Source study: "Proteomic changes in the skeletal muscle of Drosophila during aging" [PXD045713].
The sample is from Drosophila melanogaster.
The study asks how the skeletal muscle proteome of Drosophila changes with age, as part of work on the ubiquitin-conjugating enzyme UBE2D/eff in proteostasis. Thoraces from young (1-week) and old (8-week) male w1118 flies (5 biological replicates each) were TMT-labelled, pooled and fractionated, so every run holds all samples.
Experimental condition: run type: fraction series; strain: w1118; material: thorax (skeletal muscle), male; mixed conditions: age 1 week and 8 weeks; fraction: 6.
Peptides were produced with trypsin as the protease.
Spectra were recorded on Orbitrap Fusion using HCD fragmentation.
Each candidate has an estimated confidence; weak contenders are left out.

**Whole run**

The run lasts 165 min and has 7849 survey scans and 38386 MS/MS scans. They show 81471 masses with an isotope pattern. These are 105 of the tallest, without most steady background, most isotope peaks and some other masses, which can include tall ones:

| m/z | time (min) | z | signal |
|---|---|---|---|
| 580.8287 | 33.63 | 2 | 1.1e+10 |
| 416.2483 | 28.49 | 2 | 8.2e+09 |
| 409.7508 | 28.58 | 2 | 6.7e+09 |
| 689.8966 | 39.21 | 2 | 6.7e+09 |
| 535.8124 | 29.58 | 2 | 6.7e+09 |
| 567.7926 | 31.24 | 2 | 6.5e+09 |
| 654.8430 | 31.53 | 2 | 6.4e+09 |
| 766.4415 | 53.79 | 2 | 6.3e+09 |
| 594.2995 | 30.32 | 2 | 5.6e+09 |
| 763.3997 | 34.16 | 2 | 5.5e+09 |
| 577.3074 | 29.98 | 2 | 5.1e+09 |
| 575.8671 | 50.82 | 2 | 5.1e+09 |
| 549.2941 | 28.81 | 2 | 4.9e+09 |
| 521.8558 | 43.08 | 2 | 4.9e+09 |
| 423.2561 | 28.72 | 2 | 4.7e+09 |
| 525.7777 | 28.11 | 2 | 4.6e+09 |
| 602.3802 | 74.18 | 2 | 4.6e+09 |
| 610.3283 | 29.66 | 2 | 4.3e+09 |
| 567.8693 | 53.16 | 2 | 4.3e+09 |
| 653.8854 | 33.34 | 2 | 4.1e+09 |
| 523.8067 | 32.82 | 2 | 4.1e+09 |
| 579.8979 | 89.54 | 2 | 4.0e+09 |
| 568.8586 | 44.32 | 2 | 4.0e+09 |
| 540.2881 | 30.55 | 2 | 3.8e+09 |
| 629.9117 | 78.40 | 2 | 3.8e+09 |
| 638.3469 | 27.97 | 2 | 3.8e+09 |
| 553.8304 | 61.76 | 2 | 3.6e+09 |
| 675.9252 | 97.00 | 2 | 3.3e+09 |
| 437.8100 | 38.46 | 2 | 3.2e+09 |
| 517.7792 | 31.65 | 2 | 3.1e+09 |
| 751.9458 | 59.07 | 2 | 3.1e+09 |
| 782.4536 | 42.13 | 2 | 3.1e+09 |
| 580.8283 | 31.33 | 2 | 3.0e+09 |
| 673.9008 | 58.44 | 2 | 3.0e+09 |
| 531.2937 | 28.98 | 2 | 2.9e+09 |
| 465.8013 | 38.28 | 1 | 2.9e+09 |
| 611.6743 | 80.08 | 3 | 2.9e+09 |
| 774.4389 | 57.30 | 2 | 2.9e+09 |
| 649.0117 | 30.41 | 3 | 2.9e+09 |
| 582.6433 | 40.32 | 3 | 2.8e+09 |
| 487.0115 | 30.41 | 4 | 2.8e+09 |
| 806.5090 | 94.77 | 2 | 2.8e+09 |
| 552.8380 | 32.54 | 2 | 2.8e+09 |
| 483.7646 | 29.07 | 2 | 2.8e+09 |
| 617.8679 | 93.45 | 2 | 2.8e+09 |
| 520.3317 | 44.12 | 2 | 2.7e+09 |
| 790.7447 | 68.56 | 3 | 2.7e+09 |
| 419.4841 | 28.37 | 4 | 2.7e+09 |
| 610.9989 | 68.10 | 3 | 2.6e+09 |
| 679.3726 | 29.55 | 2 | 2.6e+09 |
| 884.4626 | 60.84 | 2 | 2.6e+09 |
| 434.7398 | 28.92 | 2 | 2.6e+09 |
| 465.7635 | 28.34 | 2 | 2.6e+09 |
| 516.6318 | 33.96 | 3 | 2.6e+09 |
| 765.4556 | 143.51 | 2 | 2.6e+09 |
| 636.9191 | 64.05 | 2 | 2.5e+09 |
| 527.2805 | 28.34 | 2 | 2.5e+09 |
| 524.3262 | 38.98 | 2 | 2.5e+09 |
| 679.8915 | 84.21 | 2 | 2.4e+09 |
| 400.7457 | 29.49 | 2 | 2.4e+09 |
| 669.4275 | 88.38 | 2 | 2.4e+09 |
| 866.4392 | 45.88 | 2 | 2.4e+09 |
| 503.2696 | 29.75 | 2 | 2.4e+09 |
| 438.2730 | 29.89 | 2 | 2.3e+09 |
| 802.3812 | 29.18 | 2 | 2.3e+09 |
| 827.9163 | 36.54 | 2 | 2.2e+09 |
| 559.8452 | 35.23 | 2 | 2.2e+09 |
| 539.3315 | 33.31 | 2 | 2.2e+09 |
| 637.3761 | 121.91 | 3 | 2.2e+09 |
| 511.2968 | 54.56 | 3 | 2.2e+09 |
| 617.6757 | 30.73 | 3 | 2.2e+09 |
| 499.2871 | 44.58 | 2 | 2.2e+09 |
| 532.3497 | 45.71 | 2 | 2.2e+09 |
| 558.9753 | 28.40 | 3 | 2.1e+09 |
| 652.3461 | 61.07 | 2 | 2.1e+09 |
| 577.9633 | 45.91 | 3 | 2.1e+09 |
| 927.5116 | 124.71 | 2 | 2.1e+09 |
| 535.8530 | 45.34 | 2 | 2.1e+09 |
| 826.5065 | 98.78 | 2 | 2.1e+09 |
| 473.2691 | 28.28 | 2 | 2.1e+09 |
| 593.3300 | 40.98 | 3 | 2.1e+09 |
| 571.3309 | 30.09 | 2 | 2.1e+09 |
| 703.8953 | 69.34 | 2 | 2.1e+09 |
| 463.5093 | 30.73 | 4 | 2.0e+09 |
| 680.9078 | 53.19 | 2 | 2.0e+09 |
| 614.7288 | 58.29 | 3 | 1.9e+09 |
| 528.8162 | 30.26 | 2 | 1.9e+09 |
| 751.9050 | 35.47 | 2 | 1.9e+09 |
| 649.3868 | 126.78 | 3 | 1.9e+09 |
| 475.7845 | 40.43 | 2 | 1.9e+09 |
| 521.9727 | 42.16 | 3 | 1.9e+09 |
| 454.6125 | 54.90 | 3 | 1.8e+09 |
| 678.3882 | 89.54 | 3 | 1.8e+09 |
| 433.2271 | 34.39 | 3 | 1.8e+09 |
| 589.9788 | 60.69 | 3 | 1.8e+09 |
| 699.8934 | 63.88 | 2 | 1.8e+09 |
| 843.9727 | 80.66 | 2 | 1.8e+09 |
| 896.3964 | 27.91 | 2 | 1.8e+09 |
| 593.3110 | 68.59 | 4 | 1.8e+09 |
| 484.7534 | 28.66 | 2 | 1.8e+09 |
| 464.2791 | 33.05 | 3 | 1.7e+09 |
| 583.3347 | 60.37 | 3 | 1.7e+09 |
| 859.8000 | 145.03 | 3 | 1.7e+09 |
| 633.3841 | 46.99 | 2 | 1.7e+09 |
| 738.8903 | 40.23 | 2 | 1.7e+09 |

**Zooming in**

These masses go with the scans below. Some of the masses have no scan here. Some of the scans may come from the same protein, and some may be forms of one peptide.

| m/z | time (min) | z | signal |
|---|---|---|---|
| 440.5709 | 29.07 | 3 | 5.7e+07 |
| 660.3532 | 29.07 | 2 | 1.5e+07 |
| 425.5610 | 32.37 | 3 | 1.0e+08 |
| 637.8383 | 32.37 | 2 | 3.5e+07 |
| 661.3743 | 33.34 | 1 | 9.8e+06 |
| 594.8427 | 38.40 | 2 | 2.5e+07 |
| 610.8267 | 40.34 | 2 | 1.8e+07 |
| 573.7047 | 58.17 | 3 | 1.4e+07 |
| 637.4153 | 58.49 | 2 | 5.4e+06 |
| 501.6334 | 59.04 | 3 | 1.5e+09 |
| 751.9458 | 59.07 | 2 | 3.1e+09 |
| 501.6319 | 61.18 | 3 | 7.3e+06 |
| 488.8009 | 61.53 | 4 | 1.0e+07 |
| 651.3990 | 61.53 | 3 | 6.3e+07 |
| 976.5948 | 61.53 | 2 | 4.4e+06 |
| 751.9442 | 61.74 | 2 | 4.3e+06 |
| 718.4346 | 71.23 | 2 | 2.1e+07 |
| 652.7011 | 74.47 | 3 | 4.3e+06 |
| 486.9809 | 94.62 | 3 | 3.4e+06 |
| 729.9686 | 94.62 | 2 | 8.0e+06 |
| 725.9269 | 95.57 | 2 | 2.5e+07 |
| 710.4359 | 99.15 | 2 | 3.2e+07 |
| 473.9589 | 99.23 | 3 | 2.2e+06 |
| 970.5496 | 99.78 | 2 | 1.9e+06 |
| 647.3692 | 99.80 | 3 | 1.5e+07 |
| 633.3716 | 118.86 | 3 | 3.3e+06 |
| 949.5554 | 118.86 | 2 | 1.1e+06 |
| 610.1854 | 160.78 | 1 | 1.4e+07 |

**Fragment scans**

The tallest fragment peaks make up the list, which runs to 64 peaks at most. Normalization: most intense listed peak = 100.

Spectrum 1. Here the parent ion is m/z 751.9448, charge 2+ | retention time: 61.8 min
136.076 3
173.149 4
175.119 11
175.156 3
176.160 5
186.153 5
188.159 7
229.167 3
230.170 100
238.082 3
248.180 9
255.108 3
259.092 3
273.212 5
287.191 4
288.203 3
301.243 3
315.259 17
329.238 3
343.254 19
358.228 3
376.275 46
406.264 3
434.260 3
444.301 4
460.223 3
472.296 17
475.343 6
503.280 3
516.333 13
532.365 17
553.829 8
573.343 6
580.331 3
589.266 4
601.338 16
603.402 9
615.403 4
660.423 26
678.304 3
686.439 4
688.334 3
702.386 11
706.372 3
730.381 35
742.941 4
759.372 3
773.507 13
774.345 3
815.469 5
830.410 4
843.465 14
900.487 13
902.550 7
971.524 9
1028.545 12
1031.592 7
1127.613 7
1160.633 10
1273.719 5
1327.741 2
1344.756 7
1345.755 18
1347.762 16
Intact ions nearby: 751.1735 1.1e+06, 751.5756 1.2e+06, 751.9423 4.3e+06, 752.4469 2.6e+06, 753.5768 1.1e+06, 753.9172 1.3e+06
Explained peaks:
376.275,y1 +K[TMT6plex]
475.343,y2 +V
532.365,y3 +G
603.402,y4 +A
660.423,y5 +G
773.507,y6 +I
902.550,y7 +E
1031.592,y8 +E
1160.633,y9 +E
343.254,b1 +[TMT6plex]-I
472.296,b2 +E
601.338,b3 +E
730.381,b4 +E
843.465,b5 +I
900.487,b6 +G
971.524,b7 +A
1028.545,b8 +G
1127.613,b9 +V
315.259,a1
444.301,a2
573.343,a3
702.386,a4
815.469,a5
742.941,prec-18(2+)
259.092,internal-EE
230.170,whole tag
ID: [TMT6plex]-IEEEIGAGVK[TMT6plex]
Probability: 99%
Other contenders: none close
Protein: Enolase (Eno, P15007)

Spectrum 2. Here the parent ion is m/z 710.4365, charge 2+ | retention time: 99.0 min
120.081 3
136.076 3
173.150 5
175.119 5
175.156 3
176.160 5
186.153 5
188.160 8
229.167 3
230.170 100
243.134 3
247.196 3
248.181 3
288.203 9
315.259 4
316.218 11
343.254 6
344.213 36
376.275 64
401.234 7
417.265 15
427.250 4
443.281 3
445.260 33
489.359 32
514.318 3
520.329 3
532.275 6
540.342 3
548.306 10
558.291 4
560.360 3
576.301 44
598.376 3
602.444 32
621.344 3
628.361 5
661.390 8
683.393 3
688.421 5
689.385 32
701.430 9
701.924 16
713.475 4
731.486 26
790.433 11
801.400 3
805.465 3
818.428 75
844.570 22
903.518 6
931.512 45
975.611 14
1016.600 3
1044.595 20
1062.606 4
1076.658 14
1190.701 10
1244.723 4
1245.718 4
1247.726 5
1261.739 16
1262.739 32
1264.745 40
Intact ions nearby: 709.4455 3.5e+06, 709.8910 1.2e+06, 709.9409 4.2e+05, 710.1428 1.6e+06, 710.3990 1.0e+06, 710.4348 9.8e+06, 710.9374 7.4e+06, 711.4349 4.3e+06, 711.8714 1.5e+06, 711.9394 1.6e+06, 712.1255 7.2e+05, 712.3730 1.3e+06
Explained peaks:
376.275,y1 +K[TMT6plex]
489.359,y2 +L
602.444,y3 +L
731.486,y4 +E
844.570,y5 +L
975.611,y6 +M
1076.658,y7 +T
344.213,b1 +[TMT6plex]-N
445.260,b2 +T
576.301,b3 +M
689.385,b4 +L
818.428,b5 +E
931.512,b6 +L
1044.595,b7 +L
713.475,y4-18
427.250,b2-18
558.291,b3-18
801.400,b5-17
316.218,a1
417.265,a2
548.306,a3
661.390,a4
790.433,a5
903.518,a6
1016.600,a7
701.430,prec-18(2+)
701.924,prec-17(2+)
243.134,internal-LE
230.170,whole tag
ID: [TMT6plex]-NTMLELLK[TMT6plex]
Probability: 99%
Other contenders: none close
Protein: Trehalose transporter 1 (Tret1, A1Z8N1)

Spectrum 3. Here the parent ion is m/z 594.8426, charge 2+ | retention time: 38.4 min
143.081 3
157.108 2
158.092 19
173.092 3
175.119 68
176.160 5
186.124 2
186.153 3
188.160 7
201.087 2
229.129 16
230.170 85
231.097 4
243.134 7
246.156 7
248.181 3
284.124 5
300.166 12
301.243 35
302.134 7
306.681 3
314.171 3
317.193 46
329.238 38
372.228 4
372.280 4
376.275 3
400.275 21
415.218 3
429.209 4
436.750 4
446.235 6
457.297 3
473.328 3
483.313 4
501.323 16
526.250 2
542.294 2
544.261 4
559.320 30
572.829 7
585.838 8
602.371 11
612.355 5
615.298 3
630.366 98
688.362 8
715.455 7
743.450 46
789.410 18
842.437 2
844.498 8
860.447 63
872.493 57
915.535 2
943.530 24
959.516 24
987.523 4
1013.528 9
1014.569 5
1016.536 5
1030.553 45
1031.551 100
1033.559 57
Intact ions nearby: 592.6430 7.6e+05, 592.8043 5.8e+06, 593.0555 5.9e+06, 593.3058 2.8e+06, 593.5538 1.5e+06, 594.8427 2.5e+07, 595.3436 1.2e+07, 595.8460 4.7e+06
Explained peaks:
175.119,y1 +R
246.156,y2 +A
446.235,y4 +AE
559.320,y5 +L
688.362,y6 +E
789.410,y7 +T
400.275,b2 +[TMT6plex]-LG
501.323,b3 +T
630.366,b4 +E
743.450,b5 +L
943.530,b7 +AE
1014.569,b8 +A
157.108,y1-18
158.092,y1-17
229.129,y2-17
429.209,y4-17
542.294,y5-17
483.313,b3-18
612.355,b4-18
372.280,a2
473.328,a3
602.371,a4
715.455,a5
915.535,a7
585.838,prec-18(2+)
314.171,internal-ELA
415.218,internal-TELA
230.170,whole tag
ID: [TMT6plex]-LGTELAEAR
Probability: 35%
Other contenders: [TMT6plex]-LTGELEAAR (prob. 30%); [TMT6plex]-LTGELAEAR (prob. 10%)
The peaks leave doubt about the order of one residue pair.

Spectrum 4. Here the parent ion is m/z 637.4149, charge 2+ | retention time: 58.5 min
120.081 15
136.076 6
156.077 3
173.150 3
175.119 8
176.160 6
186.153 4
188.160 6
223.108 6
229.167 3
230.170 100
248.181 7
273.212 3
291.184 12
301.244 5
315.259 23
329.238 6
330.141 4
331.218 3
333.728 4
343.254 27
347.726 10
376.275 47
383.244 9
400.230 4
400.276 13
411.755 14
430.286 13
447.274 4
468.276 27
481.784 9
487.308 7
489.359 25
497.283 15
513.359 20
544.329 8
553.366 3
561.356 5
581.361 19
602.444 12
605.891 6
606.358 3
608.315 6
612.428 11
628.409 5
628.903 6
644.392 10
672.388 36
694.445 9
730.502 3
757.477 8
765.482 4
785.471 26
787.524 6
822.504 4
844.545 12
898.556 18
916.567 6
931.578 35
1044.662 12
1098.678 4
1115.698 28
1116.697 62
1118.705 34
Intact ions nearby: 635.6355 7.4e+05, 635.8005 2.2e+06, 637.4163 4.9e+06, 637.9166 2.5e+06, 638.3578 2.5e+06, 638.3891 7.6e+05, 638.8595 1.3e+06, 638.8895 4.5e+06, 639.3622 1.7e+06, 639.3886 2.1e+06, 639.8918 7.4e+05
Explained peaks:
376.275,y1 +K[TMT6plex]
489.359,y2 +L
602.444,y3 +I
730.502,y4 +Q
787.524,y5 +G
844.545,y6 +G
931.578,y7 +S
343.254,b1 +[TMT6plex]-L
430.286,b2 +S
487.308,b3 +G
544.329,b4 +G
672.388,b5 +Q
785.471,b6 +I
898.556,b7 +L
315.259,a1
644.392,a5
757.477,a6
628.409,prec-18(2+)
628.903,prec-17(2+)
330.141,internal-SGGQ
230.170,whole tag
ID: [TMT6plex]-LSGGQILK[TMT6plex]
Probability: 99%
Other contenders: none close
Protein: IP12247p (CT41369, Q9VX70)

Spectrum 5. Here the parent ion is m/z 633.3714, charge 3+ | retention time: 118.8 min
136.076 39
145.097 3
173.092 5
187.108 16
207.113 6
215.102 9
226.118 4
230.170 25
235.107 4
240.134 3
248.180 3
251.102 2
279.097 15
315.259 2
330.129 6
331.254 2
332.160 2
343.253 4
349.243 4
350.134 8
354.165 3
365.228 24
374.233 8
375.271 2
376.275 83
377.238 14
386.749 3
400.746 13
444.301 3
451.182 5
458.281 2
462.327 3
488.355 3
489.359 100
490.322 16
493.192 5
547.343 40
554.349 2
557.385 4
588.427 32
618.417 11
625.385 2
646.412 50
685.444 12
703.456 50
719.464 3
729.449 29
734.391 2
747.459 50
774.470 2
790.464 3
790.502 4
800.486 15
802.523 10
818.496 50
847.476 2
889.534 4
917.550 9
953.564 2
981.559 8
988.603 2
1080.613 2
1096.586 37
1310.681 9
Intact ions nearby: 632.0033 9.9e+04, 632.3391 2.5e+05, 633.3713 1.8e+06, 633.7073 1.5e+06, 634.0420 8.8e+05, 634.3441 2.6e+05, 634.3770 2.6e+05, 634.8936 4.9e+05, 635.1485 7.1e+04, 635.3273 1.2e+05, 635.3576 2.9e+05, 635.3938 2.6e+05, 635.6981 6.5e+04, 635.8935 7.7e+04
Explained peaks:
376.275,y1 +K[TMT6plex]
489.359,y2 +L
588.427,y3 +V
703.456,y4 +D
802.523,y5 +V
917.550,y6 +D
1080.613,y7 +Y
377.238,b1 +[TMT6plex]-F
490.322,b2 +I
547.343,b3 +G
646.412,b4 +V
747.459,b5 +T
818.496,b6 +A
981.559,b7 +Y
1096.586,b8 +D
1310.681,b10 +VD
685.444,y4-18
729.449,b5-18
800.486,b6-18
349.243,a1
462.327,a2
618.417,a4
719.464,a5
790.502,a6
953.564,a7
145.097,internal-TA-28
173.092,internal-TA
187.108,internal-DV-28
207.113,internal-AY-28
215.102,internal-DV
235.107,internal-AY
251.102,internal-YD-28
279.097,internal-YD
330.129,internal-DVD
350.134,internal-AYD
451.182,internal-TAYD
493.192,internal-YDVD
136.076,imm(Y)
230.170,whole tag
ID: [TMT6plex]-FIGVTAYDVDVLK[TMT6plex]
Probability: 99%
Other contenders: none close
Protein: GH17980p (Dmel\CG3397, Q9VGF1)

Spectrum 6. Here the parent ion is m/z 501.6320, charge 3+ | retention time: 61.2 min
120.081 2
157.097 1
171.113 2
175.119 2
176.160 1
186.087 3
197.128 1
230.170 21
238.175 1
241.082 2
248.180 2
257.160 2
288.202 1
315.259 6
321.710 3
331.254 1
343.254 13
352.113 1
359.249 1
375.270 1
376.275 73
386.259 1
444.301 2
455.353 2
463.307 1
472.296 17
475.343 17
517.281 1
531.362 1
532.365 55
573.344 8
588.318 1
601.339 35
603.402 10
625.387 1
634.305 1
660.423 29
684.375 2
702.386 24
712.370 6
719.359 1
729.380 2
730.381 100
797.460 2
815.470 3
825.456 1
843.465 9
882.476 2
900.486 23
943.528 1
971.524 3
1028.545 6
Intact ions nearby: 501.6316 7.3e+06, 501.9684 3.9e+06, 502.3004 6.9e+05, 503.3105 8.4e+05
Same neutral mass as scan 1, at another charge. Recurring here: scan 1's b6, b7, b8, y1, y2, y3, y4 and y5.
Explained peaks:
376.275,y1 +K[TMT6plex]
475.343,y2 +V
238.175,y2(2+)
532.365,y3 +G
603.402,y4 +A
660.423,y5 +G
343.254,b1 +[TMT6plex]-I
472.296,b2 +E
601.339,b3 +E
730.381,b4 +E
843.465,b5 +I
900.486,b6 +G
971.524,b7 +A
1028.545,b8 +G
359.249,y1-17
712.370,b4-18
825.456,b5-18
882.476,b6-18
315.259,a1
444.301,a2
573.344,a3
702.386,a4
815.470,a5
943.528,a7
157.097,internal-GV
171.113,internal-IG
186.087,internal-GAG
230.170,whole tag
ID: [TMT6plex]-IEEEIGAGVK[TMT6plex]
Probability: 99%
Other contenders: none close
Protein: Enolase (Eno, P15007)

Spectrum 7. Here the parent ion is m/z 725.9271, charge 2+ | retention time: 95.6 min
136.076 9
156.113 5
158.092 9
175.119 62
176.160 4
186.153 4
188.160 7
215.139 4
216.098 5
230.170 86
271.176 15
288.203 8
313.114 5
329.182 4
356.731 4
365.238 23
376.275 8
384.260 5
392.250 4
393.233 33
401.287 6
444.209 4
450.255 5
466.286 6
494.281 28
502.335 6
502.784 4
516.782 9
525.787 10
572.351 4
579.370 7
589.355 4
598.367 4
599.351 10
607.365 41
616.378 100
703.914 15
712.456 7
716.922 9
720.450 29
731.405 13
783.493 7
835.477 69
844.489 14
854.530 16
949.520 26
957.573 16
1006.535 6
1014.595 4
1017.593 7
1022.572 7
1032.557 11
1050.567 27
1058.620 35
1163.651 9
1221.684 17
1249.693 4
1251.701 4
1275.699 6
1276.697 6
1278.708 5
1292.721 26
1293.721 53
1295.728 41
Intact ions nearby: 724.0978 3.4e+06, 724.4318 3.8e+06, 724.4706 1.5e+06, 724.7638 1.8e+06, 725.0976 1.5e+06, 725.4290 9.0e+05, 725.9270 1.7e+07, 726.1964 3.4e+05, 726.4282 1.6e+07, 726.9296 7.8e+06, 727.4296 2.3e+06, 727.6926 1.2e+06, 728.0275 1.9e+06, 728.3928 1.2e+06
Explained peaks:
175.119,y1 +R
288.203,y2 +L
401.287,y3 +L
502.335,y4 +T
616.378,y5 +N
731.405,y6 +D
844.489,y7 +L
957.573,y8 +L
1058.620,y9 +T
393.233,b1 +[TMT6plex]-Y
494.281,b2 +T
607.365,b3 +L
720.450,b4 +L
835.477,b5 +D
949.520,b6 +N
1050.567,b7 +T
1163.651,b8 +L
158.092,y1-17
271.176,y2-17
384.260,y3-17
598.367,y5-18
599.351,y5-17
589.355,b3-18
1032.557,b7-18
365.238,a1
466.286,a2
579.370,a3
1022.572,a7
716.922,prec-18(2+)
215.139,internal-TL
216.098,internal-NT
329.182,internal-NTL
444.209,internal-LDNT
136.076,imm(Y)
230.170,whole tag
ID: [TMT6plex]-YTLLDNTLLR
Probability: 99%
Other contenders: none close
Protein: GH17980p (Dmel\CG3397, Q9VGF1)

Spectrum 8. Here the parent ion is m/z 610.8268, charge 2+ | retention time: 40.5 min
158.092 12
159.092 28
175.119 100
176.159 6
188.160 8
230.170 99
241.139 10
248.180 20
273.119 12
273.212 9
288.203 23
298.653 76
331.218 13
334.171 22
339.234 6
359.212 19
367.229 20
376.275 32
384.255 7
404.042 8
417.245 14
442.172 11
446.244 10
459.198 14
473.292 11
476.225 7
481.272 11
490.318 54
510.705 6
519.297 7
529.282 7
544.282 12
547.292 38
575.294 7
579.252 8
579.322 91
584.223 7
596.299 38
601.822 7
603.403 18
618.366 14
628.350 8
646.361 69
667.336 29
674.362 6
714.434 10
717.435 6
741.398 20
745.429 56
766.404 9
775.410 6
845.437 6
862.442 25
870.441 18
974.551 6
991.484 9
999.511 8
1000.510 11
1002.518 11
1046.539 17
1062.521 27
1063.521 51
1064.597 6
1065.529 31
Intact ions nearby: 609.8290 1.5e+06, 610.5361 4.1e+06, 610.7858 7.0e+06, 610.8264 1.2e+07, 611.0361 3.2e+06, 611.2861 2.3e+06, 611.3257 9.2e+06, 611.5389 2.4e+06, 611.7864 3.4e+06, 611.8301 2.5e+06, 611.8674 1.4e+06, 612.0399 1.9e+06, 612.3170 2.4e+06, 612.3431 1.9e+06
Explained peaks:
175.119,y1 +R
476.225,y3 +WD
575.294,y4 +V
674.362,y5 +V
775.410,y6 +T
862.442,y7 +S
359.212,b1 +[TMT6plex]-E
446.244,b2 +S
547.292,b3 +T
646.361,b4 +V
745.429,b5 +V
1046.539,b7 +WD
158.092,y1-17
273.119,y2-17
459.198,y3-17
529.282,b3-18
628.350,b4-18
331.218,a1
519.297,a3
618.366,a4
717.435,a5
601.822,prec-18(2+)
159.092,imm(W)
230.170,whole tag
ID: [TMT6plex]-ESTVVWDR
Probability: 99%
Other contenders: none close
Protein: glycerol kinase (Gk1, Q9W0U0)

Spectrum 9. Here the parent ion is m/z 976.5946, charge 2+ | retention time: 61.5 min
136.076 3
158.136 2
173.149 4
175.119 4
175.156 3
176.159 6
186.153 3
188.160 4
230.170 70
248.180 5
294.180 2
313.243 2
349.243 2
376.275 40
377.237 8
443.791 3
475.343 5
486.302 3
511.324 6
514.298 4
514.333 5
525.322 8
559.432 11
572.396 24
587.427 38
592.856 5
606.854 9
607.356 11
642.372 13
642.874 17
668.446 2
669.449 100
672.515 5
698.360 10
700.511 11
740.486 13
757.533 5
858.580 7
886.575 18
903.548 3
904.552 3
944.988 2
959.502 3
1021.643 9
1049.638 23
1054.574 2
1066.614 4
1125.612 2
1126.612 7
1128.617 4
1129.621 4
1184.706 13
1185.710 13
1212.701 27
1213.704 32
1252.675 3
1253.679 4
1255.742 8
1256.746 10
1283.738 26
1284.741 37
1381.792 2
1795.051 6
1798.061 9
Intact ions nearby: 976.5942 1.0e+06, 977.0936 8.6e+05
Explained peaks:
376.275,y1 +K[TMT6plex]
475.343,y2 +V
572.396,y3 +P
669.449,y4 +P
740.486,y5 +A
903.548,y6 +Y
1066.614,y7 +Y
1252.675,y9 +GE
587.427,b1 +[TMT6plex]-K[TMT6plex]
700.511,b2 +I
757.533,b3 +G
886.575,b4 +E
1049.638,b5 +Y
525.322,b5(2+)
1212.701,b6 +Y
606.854,b6(2+)
1283.738,b7 +A
642.372,b7(2+)
559.432,a1
672.515,a2
858.580,a4
1021.643,a5
1184.706,a6
1255.742,a7
294.180,internal-PPV
136.076,imm(Y)
230.170,whole tag
607.356,b6(2+) iso1
642.874,b7(2+) iso1
904.552,y6 iso1
1185.710,a6 iso1
1213.704,b6 iso1
1253.679,y9 iso1
1256.746,a7 iso1
1284.741,b7 iso1
ID: [TMT6plex]-K[TMT6plex]IGEYYAPPVK[TMT6plex]
Probability: 99%
Other contenders: none close
Protein: Nervana 3, isoform E (nrv3, M9PDX8)

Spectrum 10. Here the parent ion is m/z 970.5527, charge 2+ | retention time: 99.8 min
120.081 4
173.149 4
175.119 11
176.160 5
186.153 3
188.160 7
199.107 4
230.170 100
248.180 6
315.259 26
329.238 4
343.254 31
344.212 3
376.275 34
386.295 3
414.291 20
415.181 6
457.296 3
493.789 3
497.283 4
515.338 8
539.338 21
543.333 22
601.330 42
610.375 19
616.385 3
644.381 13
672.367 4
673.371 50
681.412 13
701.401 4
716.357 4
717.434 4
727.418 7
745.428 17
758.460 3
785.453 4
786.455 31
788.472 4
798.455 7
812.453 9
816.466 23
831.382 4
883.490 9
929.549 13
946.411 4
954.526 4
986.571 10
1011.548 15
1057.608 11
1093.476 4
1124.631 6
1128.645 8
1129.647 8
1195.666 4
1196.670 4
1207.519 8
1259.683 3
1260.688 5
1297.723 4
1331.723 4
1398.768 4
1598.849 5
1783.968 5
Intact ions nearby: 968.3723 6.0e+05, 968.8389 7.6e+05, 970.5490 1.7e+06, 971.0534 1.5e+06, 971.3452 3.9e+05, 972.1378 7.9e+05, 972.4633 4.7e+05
Explained peaks:
376.275,y1 +K[TMT6plex]
539.338,y2 +Y
610.375,y3 +A
681.412,y4 +A
812.453,y5 +M
883.490,y6 +A
954.526,y7 +A
1011.548,y8 +G
1124.631,y9 +L
1195.666,y10 +A
343.254,b1 +[TMT6plex]-I
414.291,b2 +A
543.333,b3 +E
644.381,b4 +T
745.428,b5 +T
816.466,b6 +A
929.549,b7 +L
986.571,b8 +G
1057.608,b9 +A
1128.645,b10 +A
1259.683,b11 +M
727.418,b5-18
798.455,b6-18
315.259,a1
386.295,a2
515.338,a3
616.385,a4
717.434,a5
788.472,a6
230.170,whole tag
1129.647,b10 iso1
1196.670,y10 iso1
1260.688,b11 iso1
ID: [TMT6plex]-IAETTALGAAMAAYK[TMT6plex]
Probability: 99%
Other contenders: none close
Protein: glycerol kinase (Gk1, Q9W0U0)

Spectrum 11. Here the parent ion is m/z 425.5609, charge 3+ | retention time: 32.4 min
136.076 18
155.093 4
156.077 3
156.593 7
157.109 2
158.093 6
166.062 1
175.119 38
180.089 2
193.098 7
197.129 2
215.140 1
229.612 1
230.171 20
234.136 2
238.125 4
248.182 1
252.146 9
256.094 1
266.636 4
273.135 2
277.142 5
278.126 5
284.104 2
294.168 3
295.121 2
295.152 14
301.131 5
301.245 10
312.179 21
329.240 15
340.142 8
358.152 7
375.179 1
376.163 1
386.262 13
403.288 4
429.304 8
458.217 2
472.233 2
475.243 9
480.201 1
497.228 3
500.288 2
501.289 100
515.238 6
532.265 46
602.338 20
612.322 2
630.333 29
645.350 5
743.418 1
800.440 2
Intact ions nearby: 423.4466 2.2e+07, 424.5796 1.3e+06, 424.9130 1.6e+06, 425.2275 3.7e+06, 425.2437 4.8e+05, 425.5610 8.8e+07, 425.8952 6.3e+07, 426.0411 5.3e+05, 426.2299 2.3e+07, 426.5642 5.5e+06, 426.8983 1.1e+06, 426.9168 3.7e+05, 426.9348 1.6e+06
Explained peaks:
175.119,y1 +R
312.179,y2 +H
156.593,y2(2+)
475.243,y3 +Y
238.125,y3(2+)
532.265,y4 +G
266.636,y4(2+)
645.350,y5 +L
329.240,b1 +[TMT6plex]-V
386.262,b2 +G
501.289,b3 +D
630.333,b4 +E
743.418,b5 +L
800.440,b6 +G
157.109,y1-18
158.093,y1-17
294.168,y2-18
295.152,y2-17
458.217,y3-17
229.612,y3-17(2+)
515.238,y4-17
612.322,b4-18
301.245,a1
602.338,a4
273.135,internal-YH-28
301.131,internal-YH
358.152,internal-GYH
136.076,imm(Y)
230.171,whole tag
ID: [TMT6plex]-VGDELGYHR
Probability: 99%
Other contenders: none close
Protein: Trehalose transporter 1 (Tret1, A1Z8N1)

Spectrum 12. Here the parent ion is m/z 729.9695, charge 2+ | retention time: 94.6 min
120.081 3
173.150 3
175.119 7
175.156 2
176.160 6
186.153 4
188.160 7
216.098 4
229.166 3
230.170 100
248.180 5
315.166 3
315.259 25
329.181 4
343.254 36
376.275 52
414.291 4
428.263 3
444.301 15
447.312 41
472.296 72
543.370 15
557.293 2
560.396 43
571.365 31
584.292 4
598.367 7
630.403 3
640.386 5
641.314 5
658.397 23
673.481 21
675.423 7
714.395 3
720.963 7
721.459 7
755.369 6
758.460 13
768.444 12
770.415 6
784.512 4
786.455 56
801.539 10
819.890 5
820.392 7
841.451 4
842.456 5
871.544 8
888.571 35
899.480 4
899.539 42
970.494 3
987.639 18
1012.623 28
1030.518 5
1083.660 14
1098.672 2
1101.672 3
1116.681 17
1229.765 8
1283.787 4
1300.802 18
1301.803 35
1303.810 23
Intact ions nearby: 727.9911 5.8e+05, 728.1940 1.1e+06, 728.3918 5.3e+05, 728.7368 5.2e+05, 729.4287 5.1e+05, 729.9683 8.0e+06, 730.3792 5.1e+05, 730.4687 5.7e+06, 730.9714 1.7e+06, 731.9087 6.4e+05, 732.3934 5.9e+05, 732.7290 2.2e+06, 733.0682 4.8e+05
Explained peaks:
376.275,y1 +K[TMT6plex]
447.312,y2 +A
560.396,y3 +L
673.481,y4 +I
801.539,y5 +Q
888.571,y6 +S
987.639,y7 +V
1116.681,y8 +E
343.254,b1 +[TMT6plex]-L
472.296,b2 +E
571.365,b3 +V
658.397,b4 +S
786.455,b5 +Q
899.539,b6 +I
1012.623,b7 +L
1083.660,b8 +A
784.512,y5-17
871.544,y6-17
1098.672,y8-18
640.386,b4-18
768.444,b5-18
315.259,a1
444.301,a2
543.370,a3
630.403,a4
758.460,a5
720.963,prec-18(2+)
721.459,prec-17(2+)
216.098,internal-SQ
315.166,internal-VSQ
329.181,internal-SQI
230.170,whole tag
ID: [TMT6plex]-LEVSQILAK[TMT6plex]
Probability: 99%
Other contenders: none close
Protein: Nucleotide exchange factor Sil1 (Sil1, Q9VBV5)

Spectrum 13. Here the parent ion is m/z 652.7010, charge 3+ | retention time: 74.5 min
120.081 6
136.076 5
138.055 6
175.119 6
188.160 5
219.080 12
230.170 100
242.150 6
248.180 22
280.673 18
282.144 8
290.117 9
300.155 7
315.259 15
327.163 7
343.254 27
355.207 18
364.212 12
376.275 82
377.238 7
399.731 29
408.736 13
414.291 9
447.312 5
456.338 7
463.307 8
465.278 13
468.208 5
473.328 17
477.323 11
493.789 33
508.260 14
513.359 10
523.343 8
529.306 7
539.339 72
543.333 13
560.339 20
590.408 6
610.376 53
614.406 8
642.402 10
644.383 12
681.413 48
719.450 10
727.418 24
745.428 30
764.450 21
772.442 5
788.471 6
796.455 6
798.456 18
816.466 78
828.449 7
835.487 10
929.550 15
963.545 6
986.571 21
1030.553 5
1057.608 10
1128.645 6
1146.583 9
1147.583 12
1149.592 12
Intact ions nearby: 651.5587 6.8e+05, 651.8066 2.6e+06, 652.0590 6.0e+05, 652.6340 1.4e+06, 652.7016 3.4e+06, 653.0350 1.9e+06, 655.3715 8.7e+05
Compared with scan 10, this peptide measures about 15.99 Da heavier. Recurring here: scan 10's b7, b8, b9, b10, y1, y2, y3 and y4. Shifted by that mass: scan 10's y5 to 828.449.
Explained peaks:
376.275,y1 +K[TMT6plex]
539.339,y2 +Y
610.376,y3 +A
681.413,y4 +A
828.449,y5 +M[Oxidation]
343.254,b1 +[TMT6plex]-I
414.291,b2 +A
543.333,b3 +E
644.383,b4 +T
745.428,b5 +T
816.466,b6 +A
929.550,b7 +L
986.571,b8 +G
1057.608,b9 +A
1128.645,b10 +A
764.450,y5-64
835.487,y6-64
963.545,y8-64
727.418,b5-18
798.456,b6-18
315.259,a1
788.471,a6
219.080,internal-AM[Oxidation]
242.150,internal-ALG
290.117,internal-AAM[Oxidation]
136.076,imm(Y)
230.170,whole tag
ID: [TMT6plex]-IAETTALGAAM[Oxidation]AAYK[TMT6plex]
Probability: 99%
Other contenders: none close
Protein: glycerol kinase (Gk1, Q9W0U0)

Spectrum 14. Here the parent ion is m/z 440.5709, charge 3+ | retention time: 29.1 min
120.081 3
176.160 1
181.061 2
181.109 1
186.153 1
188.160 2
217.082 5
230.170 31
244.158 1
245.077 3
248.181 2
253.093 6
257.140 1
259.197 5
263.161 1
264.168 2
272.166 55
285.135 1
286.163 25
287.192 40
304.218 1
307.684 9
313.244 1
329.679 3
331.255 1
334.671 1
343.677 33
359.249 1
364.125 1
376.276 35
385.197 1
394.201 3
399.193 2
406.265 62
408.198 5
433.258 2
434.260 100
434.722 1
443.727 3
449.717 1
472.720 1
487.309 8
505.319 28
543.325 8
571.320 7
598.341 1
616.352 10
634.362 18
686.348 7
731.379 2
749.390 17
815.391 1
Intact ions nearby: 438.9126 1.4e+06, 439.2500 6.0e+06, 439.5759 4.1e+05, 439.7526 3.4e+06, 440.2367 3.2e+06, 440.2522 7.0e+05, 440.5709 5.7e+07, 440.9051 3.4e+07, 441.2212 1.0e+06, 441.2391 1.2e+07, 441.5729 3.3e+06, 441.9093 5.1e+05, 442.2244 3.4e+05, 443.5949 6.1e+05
Explained peaks:
376.276,y1 +K[TMT6plex]
505.319,y2 +E
634.362,y3 +E
749.390,y4 +D
443.727,y5(2+) +H
287.192,b1 +[TMT6plex]-G
434.260,b2 +F
571.320,b3 +H
286.163,b3(2+)
686.348,b4 +D
343.677,b4(2+)
815.391,b5 +E
408.198,b5(2+)
472.720,b6(2+) +E
359.249,y1-17
487.309,y2-18
244.158,y2-18(2+)
616.352,y3-18
731.379,y4-18
434.722,y5-18(2+)
334.671,b4-18(2+)
399.193,b5-18(2+)
259.197,a1
406.265,a2
543.325,a3
217.082,internal-DE-28
245.077,internal-DE
253.093,internal-HD
257.140,internal-FH-28
285.135,internal-FH
120.081,imm(F)
230.170,whole tag
ID: [TMT6plex]-GFHDEEK[TMT6plex]
Probability: 99%
Other contenders: none close
Protein: GH17980p (Dmel\CG3397, Q9VGF1)

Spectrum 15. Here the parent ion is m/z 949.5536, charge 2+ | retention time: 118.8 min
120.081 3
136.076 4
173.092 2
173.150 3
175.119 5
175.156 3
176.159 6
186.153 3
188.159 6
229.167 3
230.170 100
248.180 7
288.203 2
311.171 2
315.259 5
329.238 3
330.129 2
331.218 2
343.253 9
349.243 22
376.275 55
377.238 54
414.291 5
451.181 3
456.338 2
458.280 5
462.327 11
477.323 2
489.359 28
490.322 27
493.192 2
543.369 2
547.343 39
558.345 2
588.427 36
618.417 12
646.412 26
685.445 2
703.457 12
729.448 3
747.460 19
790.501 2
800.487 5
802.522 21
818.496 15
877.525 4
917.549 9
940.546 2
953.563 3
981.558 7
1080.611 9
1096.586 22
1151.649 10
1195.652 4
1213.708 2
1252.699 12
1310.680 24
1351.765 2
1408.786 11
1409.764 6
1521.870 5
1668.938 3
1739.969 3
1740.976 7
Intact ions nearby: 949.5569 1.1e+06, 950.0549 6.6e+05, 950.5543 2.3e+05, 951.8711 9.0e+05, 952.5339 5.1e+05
Same neutral mass as scan 5, in a different charge state and at about the same time. The peaks in common include that scan's b10, y1, y2, y3, y4, y5, y6 and y7.
Explained peaks:
376.275,y1 +K[TMT6plex]
489.359,y2 +L
588.427,y3 +V
703.457,y4 +D
802.522,y5 +V
917.549,y6 +D
1080.611,y7 +Y
1151.649,y8 +A
1252.699,y9 +T
1351.765,y10 +V
1408.786,y11 +G
1521.870,y12 +I
377.238,b1 +[TMT6plex]-F
490.322,b2 +I
547.343,b3 +G
646.412,b4 +V
747.460,b5 +T
818.496,b6 +A
981.558,b7 +Y
1096.586,b8 +D
1195.652,b9 +V
1310.680,b10 +D
685.445,y4-18
729.448,b5-18
800.487,b6-18
349.243,a1
462.327,a2
618.417,a4
790.501,a6
953.563,a7
940.546,prec-18(2+)
173.092,internal-TA
330.129,internal-DVD
451.181,internal-TAYD
493.192,internal-YDVD
120.081,imm(F)
136.076,imm(Y)
230.170,whole tag
ID: [TMT6plex]-FIGVTAYDVDVLK[TMT6plex]
Probability: 99%
Other contenders: none close
Protein: GH17980p (Dmel\CG3397, Q9VGF1)

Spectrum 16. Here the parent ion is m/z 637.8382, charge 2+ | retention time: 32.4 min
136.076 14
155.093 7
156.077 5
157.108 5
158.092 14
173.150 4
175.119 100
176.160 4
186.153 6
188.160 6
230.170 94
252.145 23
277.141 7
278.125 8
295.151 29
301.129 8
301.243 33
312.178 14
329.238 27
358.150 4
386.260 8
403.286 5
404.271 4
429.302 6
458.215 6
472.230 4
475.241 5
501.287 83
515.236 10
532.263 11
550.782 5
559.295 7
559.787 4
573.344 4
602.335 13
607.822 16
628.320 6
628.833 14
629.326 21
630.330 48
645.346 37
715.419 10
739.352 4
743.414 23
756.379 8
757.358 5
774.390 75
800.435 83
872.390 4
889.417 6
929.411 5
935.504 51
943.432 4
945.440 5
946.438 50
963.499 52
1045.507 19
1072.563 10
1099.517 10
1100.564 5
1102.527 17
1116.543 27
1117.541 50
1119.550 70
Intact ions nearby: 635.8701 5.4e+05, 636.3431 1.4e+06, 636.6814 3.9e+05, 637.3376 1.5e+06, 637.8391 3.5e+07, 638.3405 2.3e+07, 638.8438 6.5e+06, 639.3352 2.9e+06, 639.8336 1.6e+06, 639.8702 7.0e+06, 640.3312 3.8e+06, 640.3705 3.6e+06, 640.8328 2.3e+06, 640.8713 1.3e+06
The same neutral mass as scan 11, at another charge and at about the same time. Shared peaks include that scan's b4, b5, b6, y1, y2, y3, y4 and y5.
Explained peaks:
175.119,y1 +R
312.178,y2 +H
475.241,y3 +Y
532.263,y4 +G
645.346,y5 +L
774.390,y6 +E
889.417,y7 +D
946.438,y8 +G
329.238,b1 +[TMT6plex]-V
386.260,b2 +G
501.287,b3 +D
630.330,b4 +E
743.414,b5 +L
800.435,b6 +G
963.499,b7 +Y
1100.564,b8 +H
550.782,b8(2+)
157.108,y1-18
158.092,y1-17
295.151,y2-17
458.215,y3-17
515.236,y4-17
628.320,y5-17
756.379,y6-18
757.358,y6-17
872.390,y7-17
929.411,y8-17
301.243,a1
602.335,a4
715.419,a5
935.504,a7
1072.563,a8
628.833,prec-18(2+)
629.326,prec-17(2+)
301.129,internal-YH
358.150,internal-GYH
136.076,imm(Y)
230.170,whole tag
ID: [TMT6plex]-VGDELGYHR
Probability: 99%
Other contenders: none close
Protein: Trehalose transporter 1 (Tret1, A1Z8N1)

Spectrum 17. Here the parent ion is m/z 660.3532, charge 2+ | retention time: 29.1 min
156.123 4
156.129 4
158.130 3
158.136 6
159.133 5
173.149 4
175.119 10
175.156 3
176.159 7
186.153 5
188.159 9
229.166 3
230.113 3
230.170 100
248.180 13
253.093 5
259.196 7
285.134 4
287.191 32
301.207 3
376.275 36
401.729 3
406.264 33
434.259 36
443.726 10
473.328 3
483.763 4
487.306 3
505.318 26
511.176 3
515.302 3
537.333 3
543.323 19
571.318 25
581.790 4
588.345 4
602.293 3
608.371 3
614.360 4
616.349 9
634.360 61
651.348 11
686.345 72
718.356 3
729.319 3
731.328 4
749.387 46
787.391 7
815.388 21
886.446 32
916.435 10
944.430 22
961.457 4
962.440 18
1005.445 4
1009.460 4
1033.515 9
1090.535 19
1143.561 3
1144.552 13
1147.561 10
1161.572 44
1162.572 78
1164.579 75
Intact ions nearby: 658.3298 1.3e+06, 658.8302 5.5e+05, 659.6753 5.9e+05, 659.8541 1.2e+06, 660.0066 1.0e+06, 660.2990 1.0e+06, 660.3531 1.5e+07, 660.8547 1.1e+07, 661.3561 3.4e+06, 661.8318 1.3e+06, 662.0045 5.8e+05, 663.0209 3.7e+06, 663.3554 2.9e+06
The same neutral mass as scan 14, at another charge and at about the same time. Shared peaks include scan 14's b3, b4, b5, y1, y2, y3, y4 and y5(2+).
Explained peaks:
376.275,y1 +K[TMT6plex]
505.318,y2 +E
634.360,y3 +E
749.387,y4 +D
886.446,y5 +H
443.726,y5(2+)
1033.515,y6 +F
287.191,b1 +[TMT6plex]-G
434.259,b2 +F
571.318,b3 +H
686.345,b4 +D
815.388,b5 +E
944.430,b6 +E
487.306,y2-18
616.349,y3-18
259.196,a1
406.264,a2
543.323,a3
787.391,a5
916.435,a6
651.348,prec-18(2+)
253.093,internal-HD
285.134,internal-FH
511.176,internal-HDEE
230.170,whole tag
ID: [TMT6plex]-GFHDEEK[TMT6plex]
Probability: 99%
Other contenders: none close
Protein: GH17980p (Dmel\CG3397, Q9VGF1)

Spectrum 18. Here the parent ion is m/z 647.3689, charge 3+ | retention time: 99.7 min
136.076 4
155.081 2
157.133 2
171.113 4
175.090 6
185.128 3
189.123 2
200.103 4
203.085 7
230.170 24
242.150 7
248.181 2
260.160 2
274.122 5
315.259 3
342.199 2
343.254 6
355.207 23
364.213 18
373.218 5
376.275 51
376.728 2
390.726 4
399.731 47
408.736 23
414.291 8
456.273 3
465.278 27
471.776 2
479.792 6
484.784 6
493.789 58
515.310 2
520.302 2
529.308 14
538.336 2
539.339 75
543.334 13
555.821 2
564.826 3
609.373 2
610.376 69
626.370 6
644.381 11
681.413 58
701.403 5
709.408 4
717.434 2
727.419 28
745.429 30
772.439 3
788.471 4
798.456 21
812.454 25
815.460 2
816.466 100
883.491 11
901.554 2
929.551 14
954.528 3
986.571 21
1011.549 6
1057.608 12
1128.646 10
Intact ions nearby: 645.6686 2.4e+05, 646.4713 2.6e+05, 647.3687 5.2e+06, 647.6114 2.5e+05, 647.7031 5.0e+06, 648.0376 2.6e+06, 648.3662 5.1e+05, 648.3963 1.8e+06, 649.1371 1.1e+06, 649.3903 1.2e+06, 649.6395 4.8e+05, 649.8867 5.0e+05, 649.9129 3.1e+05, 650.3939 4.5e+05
Same neutral mass as scan 10, in a different charge state and at about the same time. Shared peaks include that scan's y1, y2, y3, y4, y5, y6, y7 and y8.
Explained peaks:
376.275,y1 +K[TMT6plex]
539.339,y2 +Y
610.376,y3 +A
681.413,y4 +A
812.454,y5 +M
883.491,y6 +A
954.528,y7 +A
1011.549,y8 +G
343.254,b1 +[TMT6plex]-I
414.291,b2 +A
543.334,b3 +E
644.381,b4 +T
745.429,b5 +T
816.466,b6 +A
929.551,b7 +L
986.571,b8 +G
1057.608,b9 +A
1128.646,b10 +A
626.370,b4-18
727.419,b5-18
798.456,b6-18
315.259,a1
717.434,a5
788.471,a6
901.554,a7
157.133,internal-AL-28
171.113,internal-LG
175.090,internal-AM-28
185.128,internal-AL
200.103,internal-GAA
203.085,internal-AM
242.150,internal-ALG
274.122,internal-AAM
136.076,imm(Y)
230.170,whole tag
ID: [TMT6plex]-IAETTALGAAMAAYK[TMT6plex]
Probability: 99%
Other contenders: none close
Protein: glycerol kinase (Gk1, Q9W0U0)

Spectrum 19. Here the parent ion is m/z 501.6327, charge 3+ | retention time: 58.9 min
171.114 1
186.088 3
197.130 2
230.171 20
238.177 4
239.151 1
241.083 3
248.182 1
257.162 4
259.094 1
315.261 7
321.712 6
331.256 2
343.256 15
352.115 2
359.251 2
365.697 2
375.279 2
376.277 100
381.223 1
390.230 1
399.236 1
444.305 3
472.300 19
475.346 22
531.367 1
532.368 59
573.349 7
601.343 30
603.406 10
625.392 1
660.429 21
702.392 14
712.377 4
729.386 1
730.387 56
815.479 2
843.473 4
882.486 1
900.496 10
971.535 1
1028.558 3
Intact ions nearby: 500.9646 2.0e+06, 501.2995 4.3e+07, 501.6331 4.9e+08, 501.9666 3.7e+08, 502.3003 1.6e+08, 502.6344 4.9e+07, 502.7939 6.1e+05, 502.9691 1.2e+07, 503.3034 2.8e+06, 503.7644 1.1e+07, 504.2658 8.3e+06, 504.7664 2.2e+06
The same neutral mass as scan 1, at another charge, but 3 min earlier. The peaks in common include that scan's b6, b7, b8, y1, y2, y3, y4 and y5.
Explained peaks:
376.277,y1 +K[TMT6plex]
475.346,y2 +V
238.177,y2(2+)
532.368,y3 +G
603.406,y4 +A
660.429,y5 +G
343.256,b1 +[TMT6plex]-I
472.300,b2 +E
601.343,b3 +E
730.387,b4 +E
843.473,b5 +I
900.496,b6 +G
971.535,b7 +A
1028.558,b8 +G
359.251,y1-17
712.377,b4-18
882.486,b6-18
315.261,a1
444.305,a2
573.349,a3
702.392,a4
815.479,a5
171.114,internal-IG
186.088,internal-GAG
241.083,internal-EE-18
259.094,internal-EE
230.171,whole tag
ID: [TMT6plex]-IEEEIGAGVK[TMT6plex]
Probability: 99%
Other contenders: none close
Protein: Enolase (Eno, P15007)

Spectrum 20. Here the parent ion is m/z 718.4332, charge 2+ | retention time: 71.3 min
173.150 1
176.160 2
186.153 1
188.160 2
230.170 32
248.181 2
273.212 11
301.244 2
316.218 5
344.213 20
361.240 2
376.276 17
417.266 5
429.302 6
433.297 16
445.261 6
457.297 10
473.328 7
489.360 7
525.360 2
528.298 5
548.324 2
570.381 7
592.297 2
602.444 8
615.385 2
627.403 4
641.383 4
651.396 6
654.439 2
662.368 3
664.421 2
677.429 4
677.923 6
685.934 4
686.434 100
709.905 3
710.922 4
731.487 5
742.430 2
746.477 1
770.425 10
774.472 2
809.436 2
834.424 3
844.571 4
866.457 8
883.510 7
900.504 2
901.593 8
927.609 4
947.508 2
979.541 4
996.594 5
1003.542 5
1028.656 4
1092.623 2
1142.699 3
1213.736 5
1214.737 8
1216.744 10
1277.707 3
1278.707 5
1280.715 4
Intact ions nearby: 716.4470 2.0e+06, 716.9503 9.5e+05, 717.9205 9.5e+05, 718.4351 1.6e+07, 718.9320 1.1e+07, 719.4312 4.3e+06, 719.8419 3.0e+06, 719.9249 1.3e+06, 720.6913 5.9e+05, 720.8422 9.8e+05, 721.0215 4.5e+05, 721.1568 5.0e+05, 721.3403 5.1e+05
Compared with scan 2, this peptide measures about 15.99 Da heavier. Recurring here: scan 2's b1, b2, y1, y2, y3, y4 and y5. Moved by the same mass: that scan's b3 to 592.297, b5 to 834.424, b6 to 947.508.
Explained peaks:
376.276,y1 +K[TMT6plex]
489.360,y2 +L
602.444,y3 +L
731.487,y4 +E
844.571,y5 +L
344.213,b1 +[TMT6plex]-N
445.261,b2 +T
592.297,b3 +M[Oxidation]
834.424,b5 +LE
947.508,b6 +L
927.609,y6-64
1028.656,y7-64
528.298,b3-64
641.383,b4-64
770.425,b5-64
883.510,b6-64
996.594,b7-64
316.218,a1
417.266,a2
686.434,prec-64(2+)
230.170,whole tag
ID: [TMT6plex]-NTM[Oxidation]LELLK[TMT6plex]
Probability: 99%
Other contenders: none close
Protein: Trehalose transporter 1 (Tret1, A1Z8N1)

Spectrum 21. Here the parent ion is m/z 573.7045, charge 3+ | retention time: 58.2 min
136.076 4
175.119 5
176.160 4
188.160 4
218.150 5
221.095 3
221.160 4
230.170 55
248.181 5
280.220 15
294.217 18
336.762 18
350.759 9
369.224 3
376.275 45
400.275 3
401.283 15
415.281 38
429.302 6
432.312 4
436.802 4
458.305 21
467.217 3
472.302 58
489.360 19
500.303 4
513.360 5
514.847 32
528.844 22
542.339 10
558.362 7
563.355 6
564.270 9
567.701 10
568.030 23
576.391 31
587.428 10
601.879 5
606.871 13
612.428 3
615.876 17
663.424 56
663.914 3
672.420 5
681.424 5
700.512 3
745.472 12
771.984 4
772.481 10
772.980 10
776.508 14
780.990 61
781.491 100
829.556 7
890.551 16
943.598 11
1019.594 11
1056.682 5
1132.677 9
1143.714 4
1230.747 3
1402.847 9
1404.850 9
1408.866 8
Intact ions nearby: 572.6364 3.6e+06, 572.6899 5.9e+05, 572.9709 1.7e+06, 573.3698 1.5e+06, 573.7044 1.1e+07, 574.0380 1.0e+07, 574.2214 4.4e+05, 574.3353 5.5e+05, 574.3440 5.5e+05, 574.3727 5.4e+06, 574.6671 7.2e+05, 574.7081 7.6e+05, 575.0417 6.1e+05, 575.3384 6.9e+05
Explained peaks:
376.275,y1 +K[TMT6plex]
489.360,y2 +L
576.391,y3 +S
663.424,y4 +S
776.508,y5 +L
890.551,y6 +N
1019.594,y7 +E
1132.677,y8 +I
587.428,b1 +[TMT6plex]-K[TMT6plex]
294.217,b1(2+)
700.512,b2 +I
350.759,b2(2+)
829.556,b3 +E
415.281,b3(2+)
943.598,b4 +N
472.302,b4(2+)
1056.682,b5 +L
528.844,b5(2+)
1143.714,b6 +S
1230.747,b7 +S
615.876,b7(2+)
672.420,b8(2+) +L
563.355,b6-18(2+)
606.871,b7-18(2+)
567.701,prec-18(3+)
568.030,prec-17(3+)
230.170,whole tag
ID: [TMT6plex]-K[TMT6plex]IENLSSLK[TMT6plex]
Probability: 99%
Other contenders: none close
Protein: Dynein axonemal assembly factor 1 homolog (sds22, Q9U3W5)

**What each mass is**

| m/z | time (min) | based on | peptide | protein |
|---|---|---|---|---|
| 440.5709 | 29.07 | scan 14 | [TMT6plex]-GFHDEEK[TMT6plex] | GH17980p (Q9VGF1) |
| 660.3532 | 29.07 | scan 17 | [TMT6plex]-GFHDEEK[TMT6plex] | GH17980p (Q9VGF1) |
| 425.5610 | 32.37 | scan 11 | [TMT6plex]-VGDELGYHR | Tret1 |
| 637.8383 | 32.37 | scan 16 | [TMT6plex]-VGDELGYHR | Tret1 |
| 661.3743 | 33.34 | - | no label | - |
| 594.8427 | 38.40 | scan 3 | [TMT6plex]-LGTELAEAR (only a guess) | - |
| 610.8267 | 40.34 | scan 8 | [TMT6plex]-ESTVVWDR | Gk1 |
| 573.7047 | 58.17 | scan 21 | [TMT6plex]-K[TMT6plex]IENLSSLK[TMT6plex] | sds22 |
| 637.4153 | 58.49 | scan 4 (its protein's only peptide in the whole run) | [TMT6plex]-LSGGQILK[TMT6plex] | IP12247p (Q9VX70) (rests on one peptide) |
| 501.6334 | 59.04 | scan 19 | [TMT6plex]-IEEEIGAGVK[TMT6plex] | Eno |
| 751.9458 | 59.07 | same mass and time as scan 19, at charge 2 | [TMT6plex]-IEEEIGAGVK[TMT6plex] | Eno |
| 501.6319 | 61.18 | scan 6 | [TMT6plex]-IEEEIGAGVK[TMT6plex] | Eno |
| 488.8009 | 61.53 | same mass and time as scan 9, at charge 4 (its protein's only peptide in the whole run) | [TMT6plex]-K[TMT6plex]IGEYYAPPVK[TMT6plex] | nrv3 (rests on one peptide) |
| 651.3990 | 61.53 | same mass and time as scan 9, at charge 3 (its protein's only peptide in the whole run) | [TMT6plex]-K[TMT6plex]IGEYYAPPVK[TMT6plex] | nrv3 (rests on one peptide) |
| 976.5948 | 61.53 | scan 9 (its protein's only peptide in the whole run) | [TMT6plex]-K[TMT6plex]IGEYYAPPVK[TMT6plex] | nrv3 (rests on one peptide) |
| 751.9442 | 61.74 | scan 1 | [TMT6plex]-IEEEIGAGVK[TMT6plex] | Eno |
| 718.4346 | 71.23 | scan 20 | [TMT6plex]-NTM[Oxidation]LELLK[TMT6plex] | Tret1 |
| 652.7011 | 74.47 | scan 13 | [TMT6plex]-IAETTALGAAM[Oxidation]AAYK[TMT6plex] | Gk1 |
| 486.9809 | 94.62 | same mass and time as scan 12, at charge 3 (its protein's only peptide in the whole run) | [TMT6plex]-LEVSQILAK[TMT6plex] | Sil1 (rests on one peptide) |
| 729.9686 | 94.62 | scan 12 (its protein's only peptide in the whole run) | [TMT6plex]-LEVSQILAK[TMT6plex] | Sil1 (rests on one peptide) |
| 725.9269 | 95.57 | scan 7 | [TMT6plex]-YTLLDNTLLR | GH17980p (Q9VGF1) |
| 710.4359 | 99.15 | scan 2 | [TMT6plex]-NTMLELLK[TMT6plex] | Tret1 |
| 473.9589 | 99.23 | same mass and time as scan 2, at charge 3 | [TMT6plex]-NTMLELLK[TMT6plex] | Tret1 |
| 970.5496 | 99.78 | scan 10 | [TMT6plex]-IAETTALGAAMAAYK[TMT6plex] | Gk1 |
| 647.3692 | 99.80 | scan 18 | [TMT6plex]-IAETTALGAAMAAYK[TMT6plex] | Gk1 |
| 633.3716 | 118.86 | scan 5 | [TMT6plex]-FIGVTAYDVDVLK[TMT6plex] | GH17980p (Q9VGF1) |
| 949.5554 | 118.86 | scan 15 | [TMT6plex]-FIGVTAYDVDVLK[TMT6plex] | GH17980p (Q9VGF1) |
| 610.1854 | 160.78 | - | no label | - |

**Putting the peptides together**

- Scans 2, 11, 16 and 20: 2 peptides of Trehalose transporter 1 (Tret1, A1Z8N1). These scans cover residues 33-41 and 623-630 of its 857 residues.
- Scans 5, 7, 14, 15 and 17: 3 peptides of GH17980p (Dmel\CG3397, Q9VGF1). These scans cover residues 12-18, 175-187 and 206-215 of its 342 residues.
- Scans 8, 10, 13 and 18: 2 peptides of glycerol kinase (Gk1, Q9W0U0). These scans cover residues 102-109 and 461-475 of its 538 residues.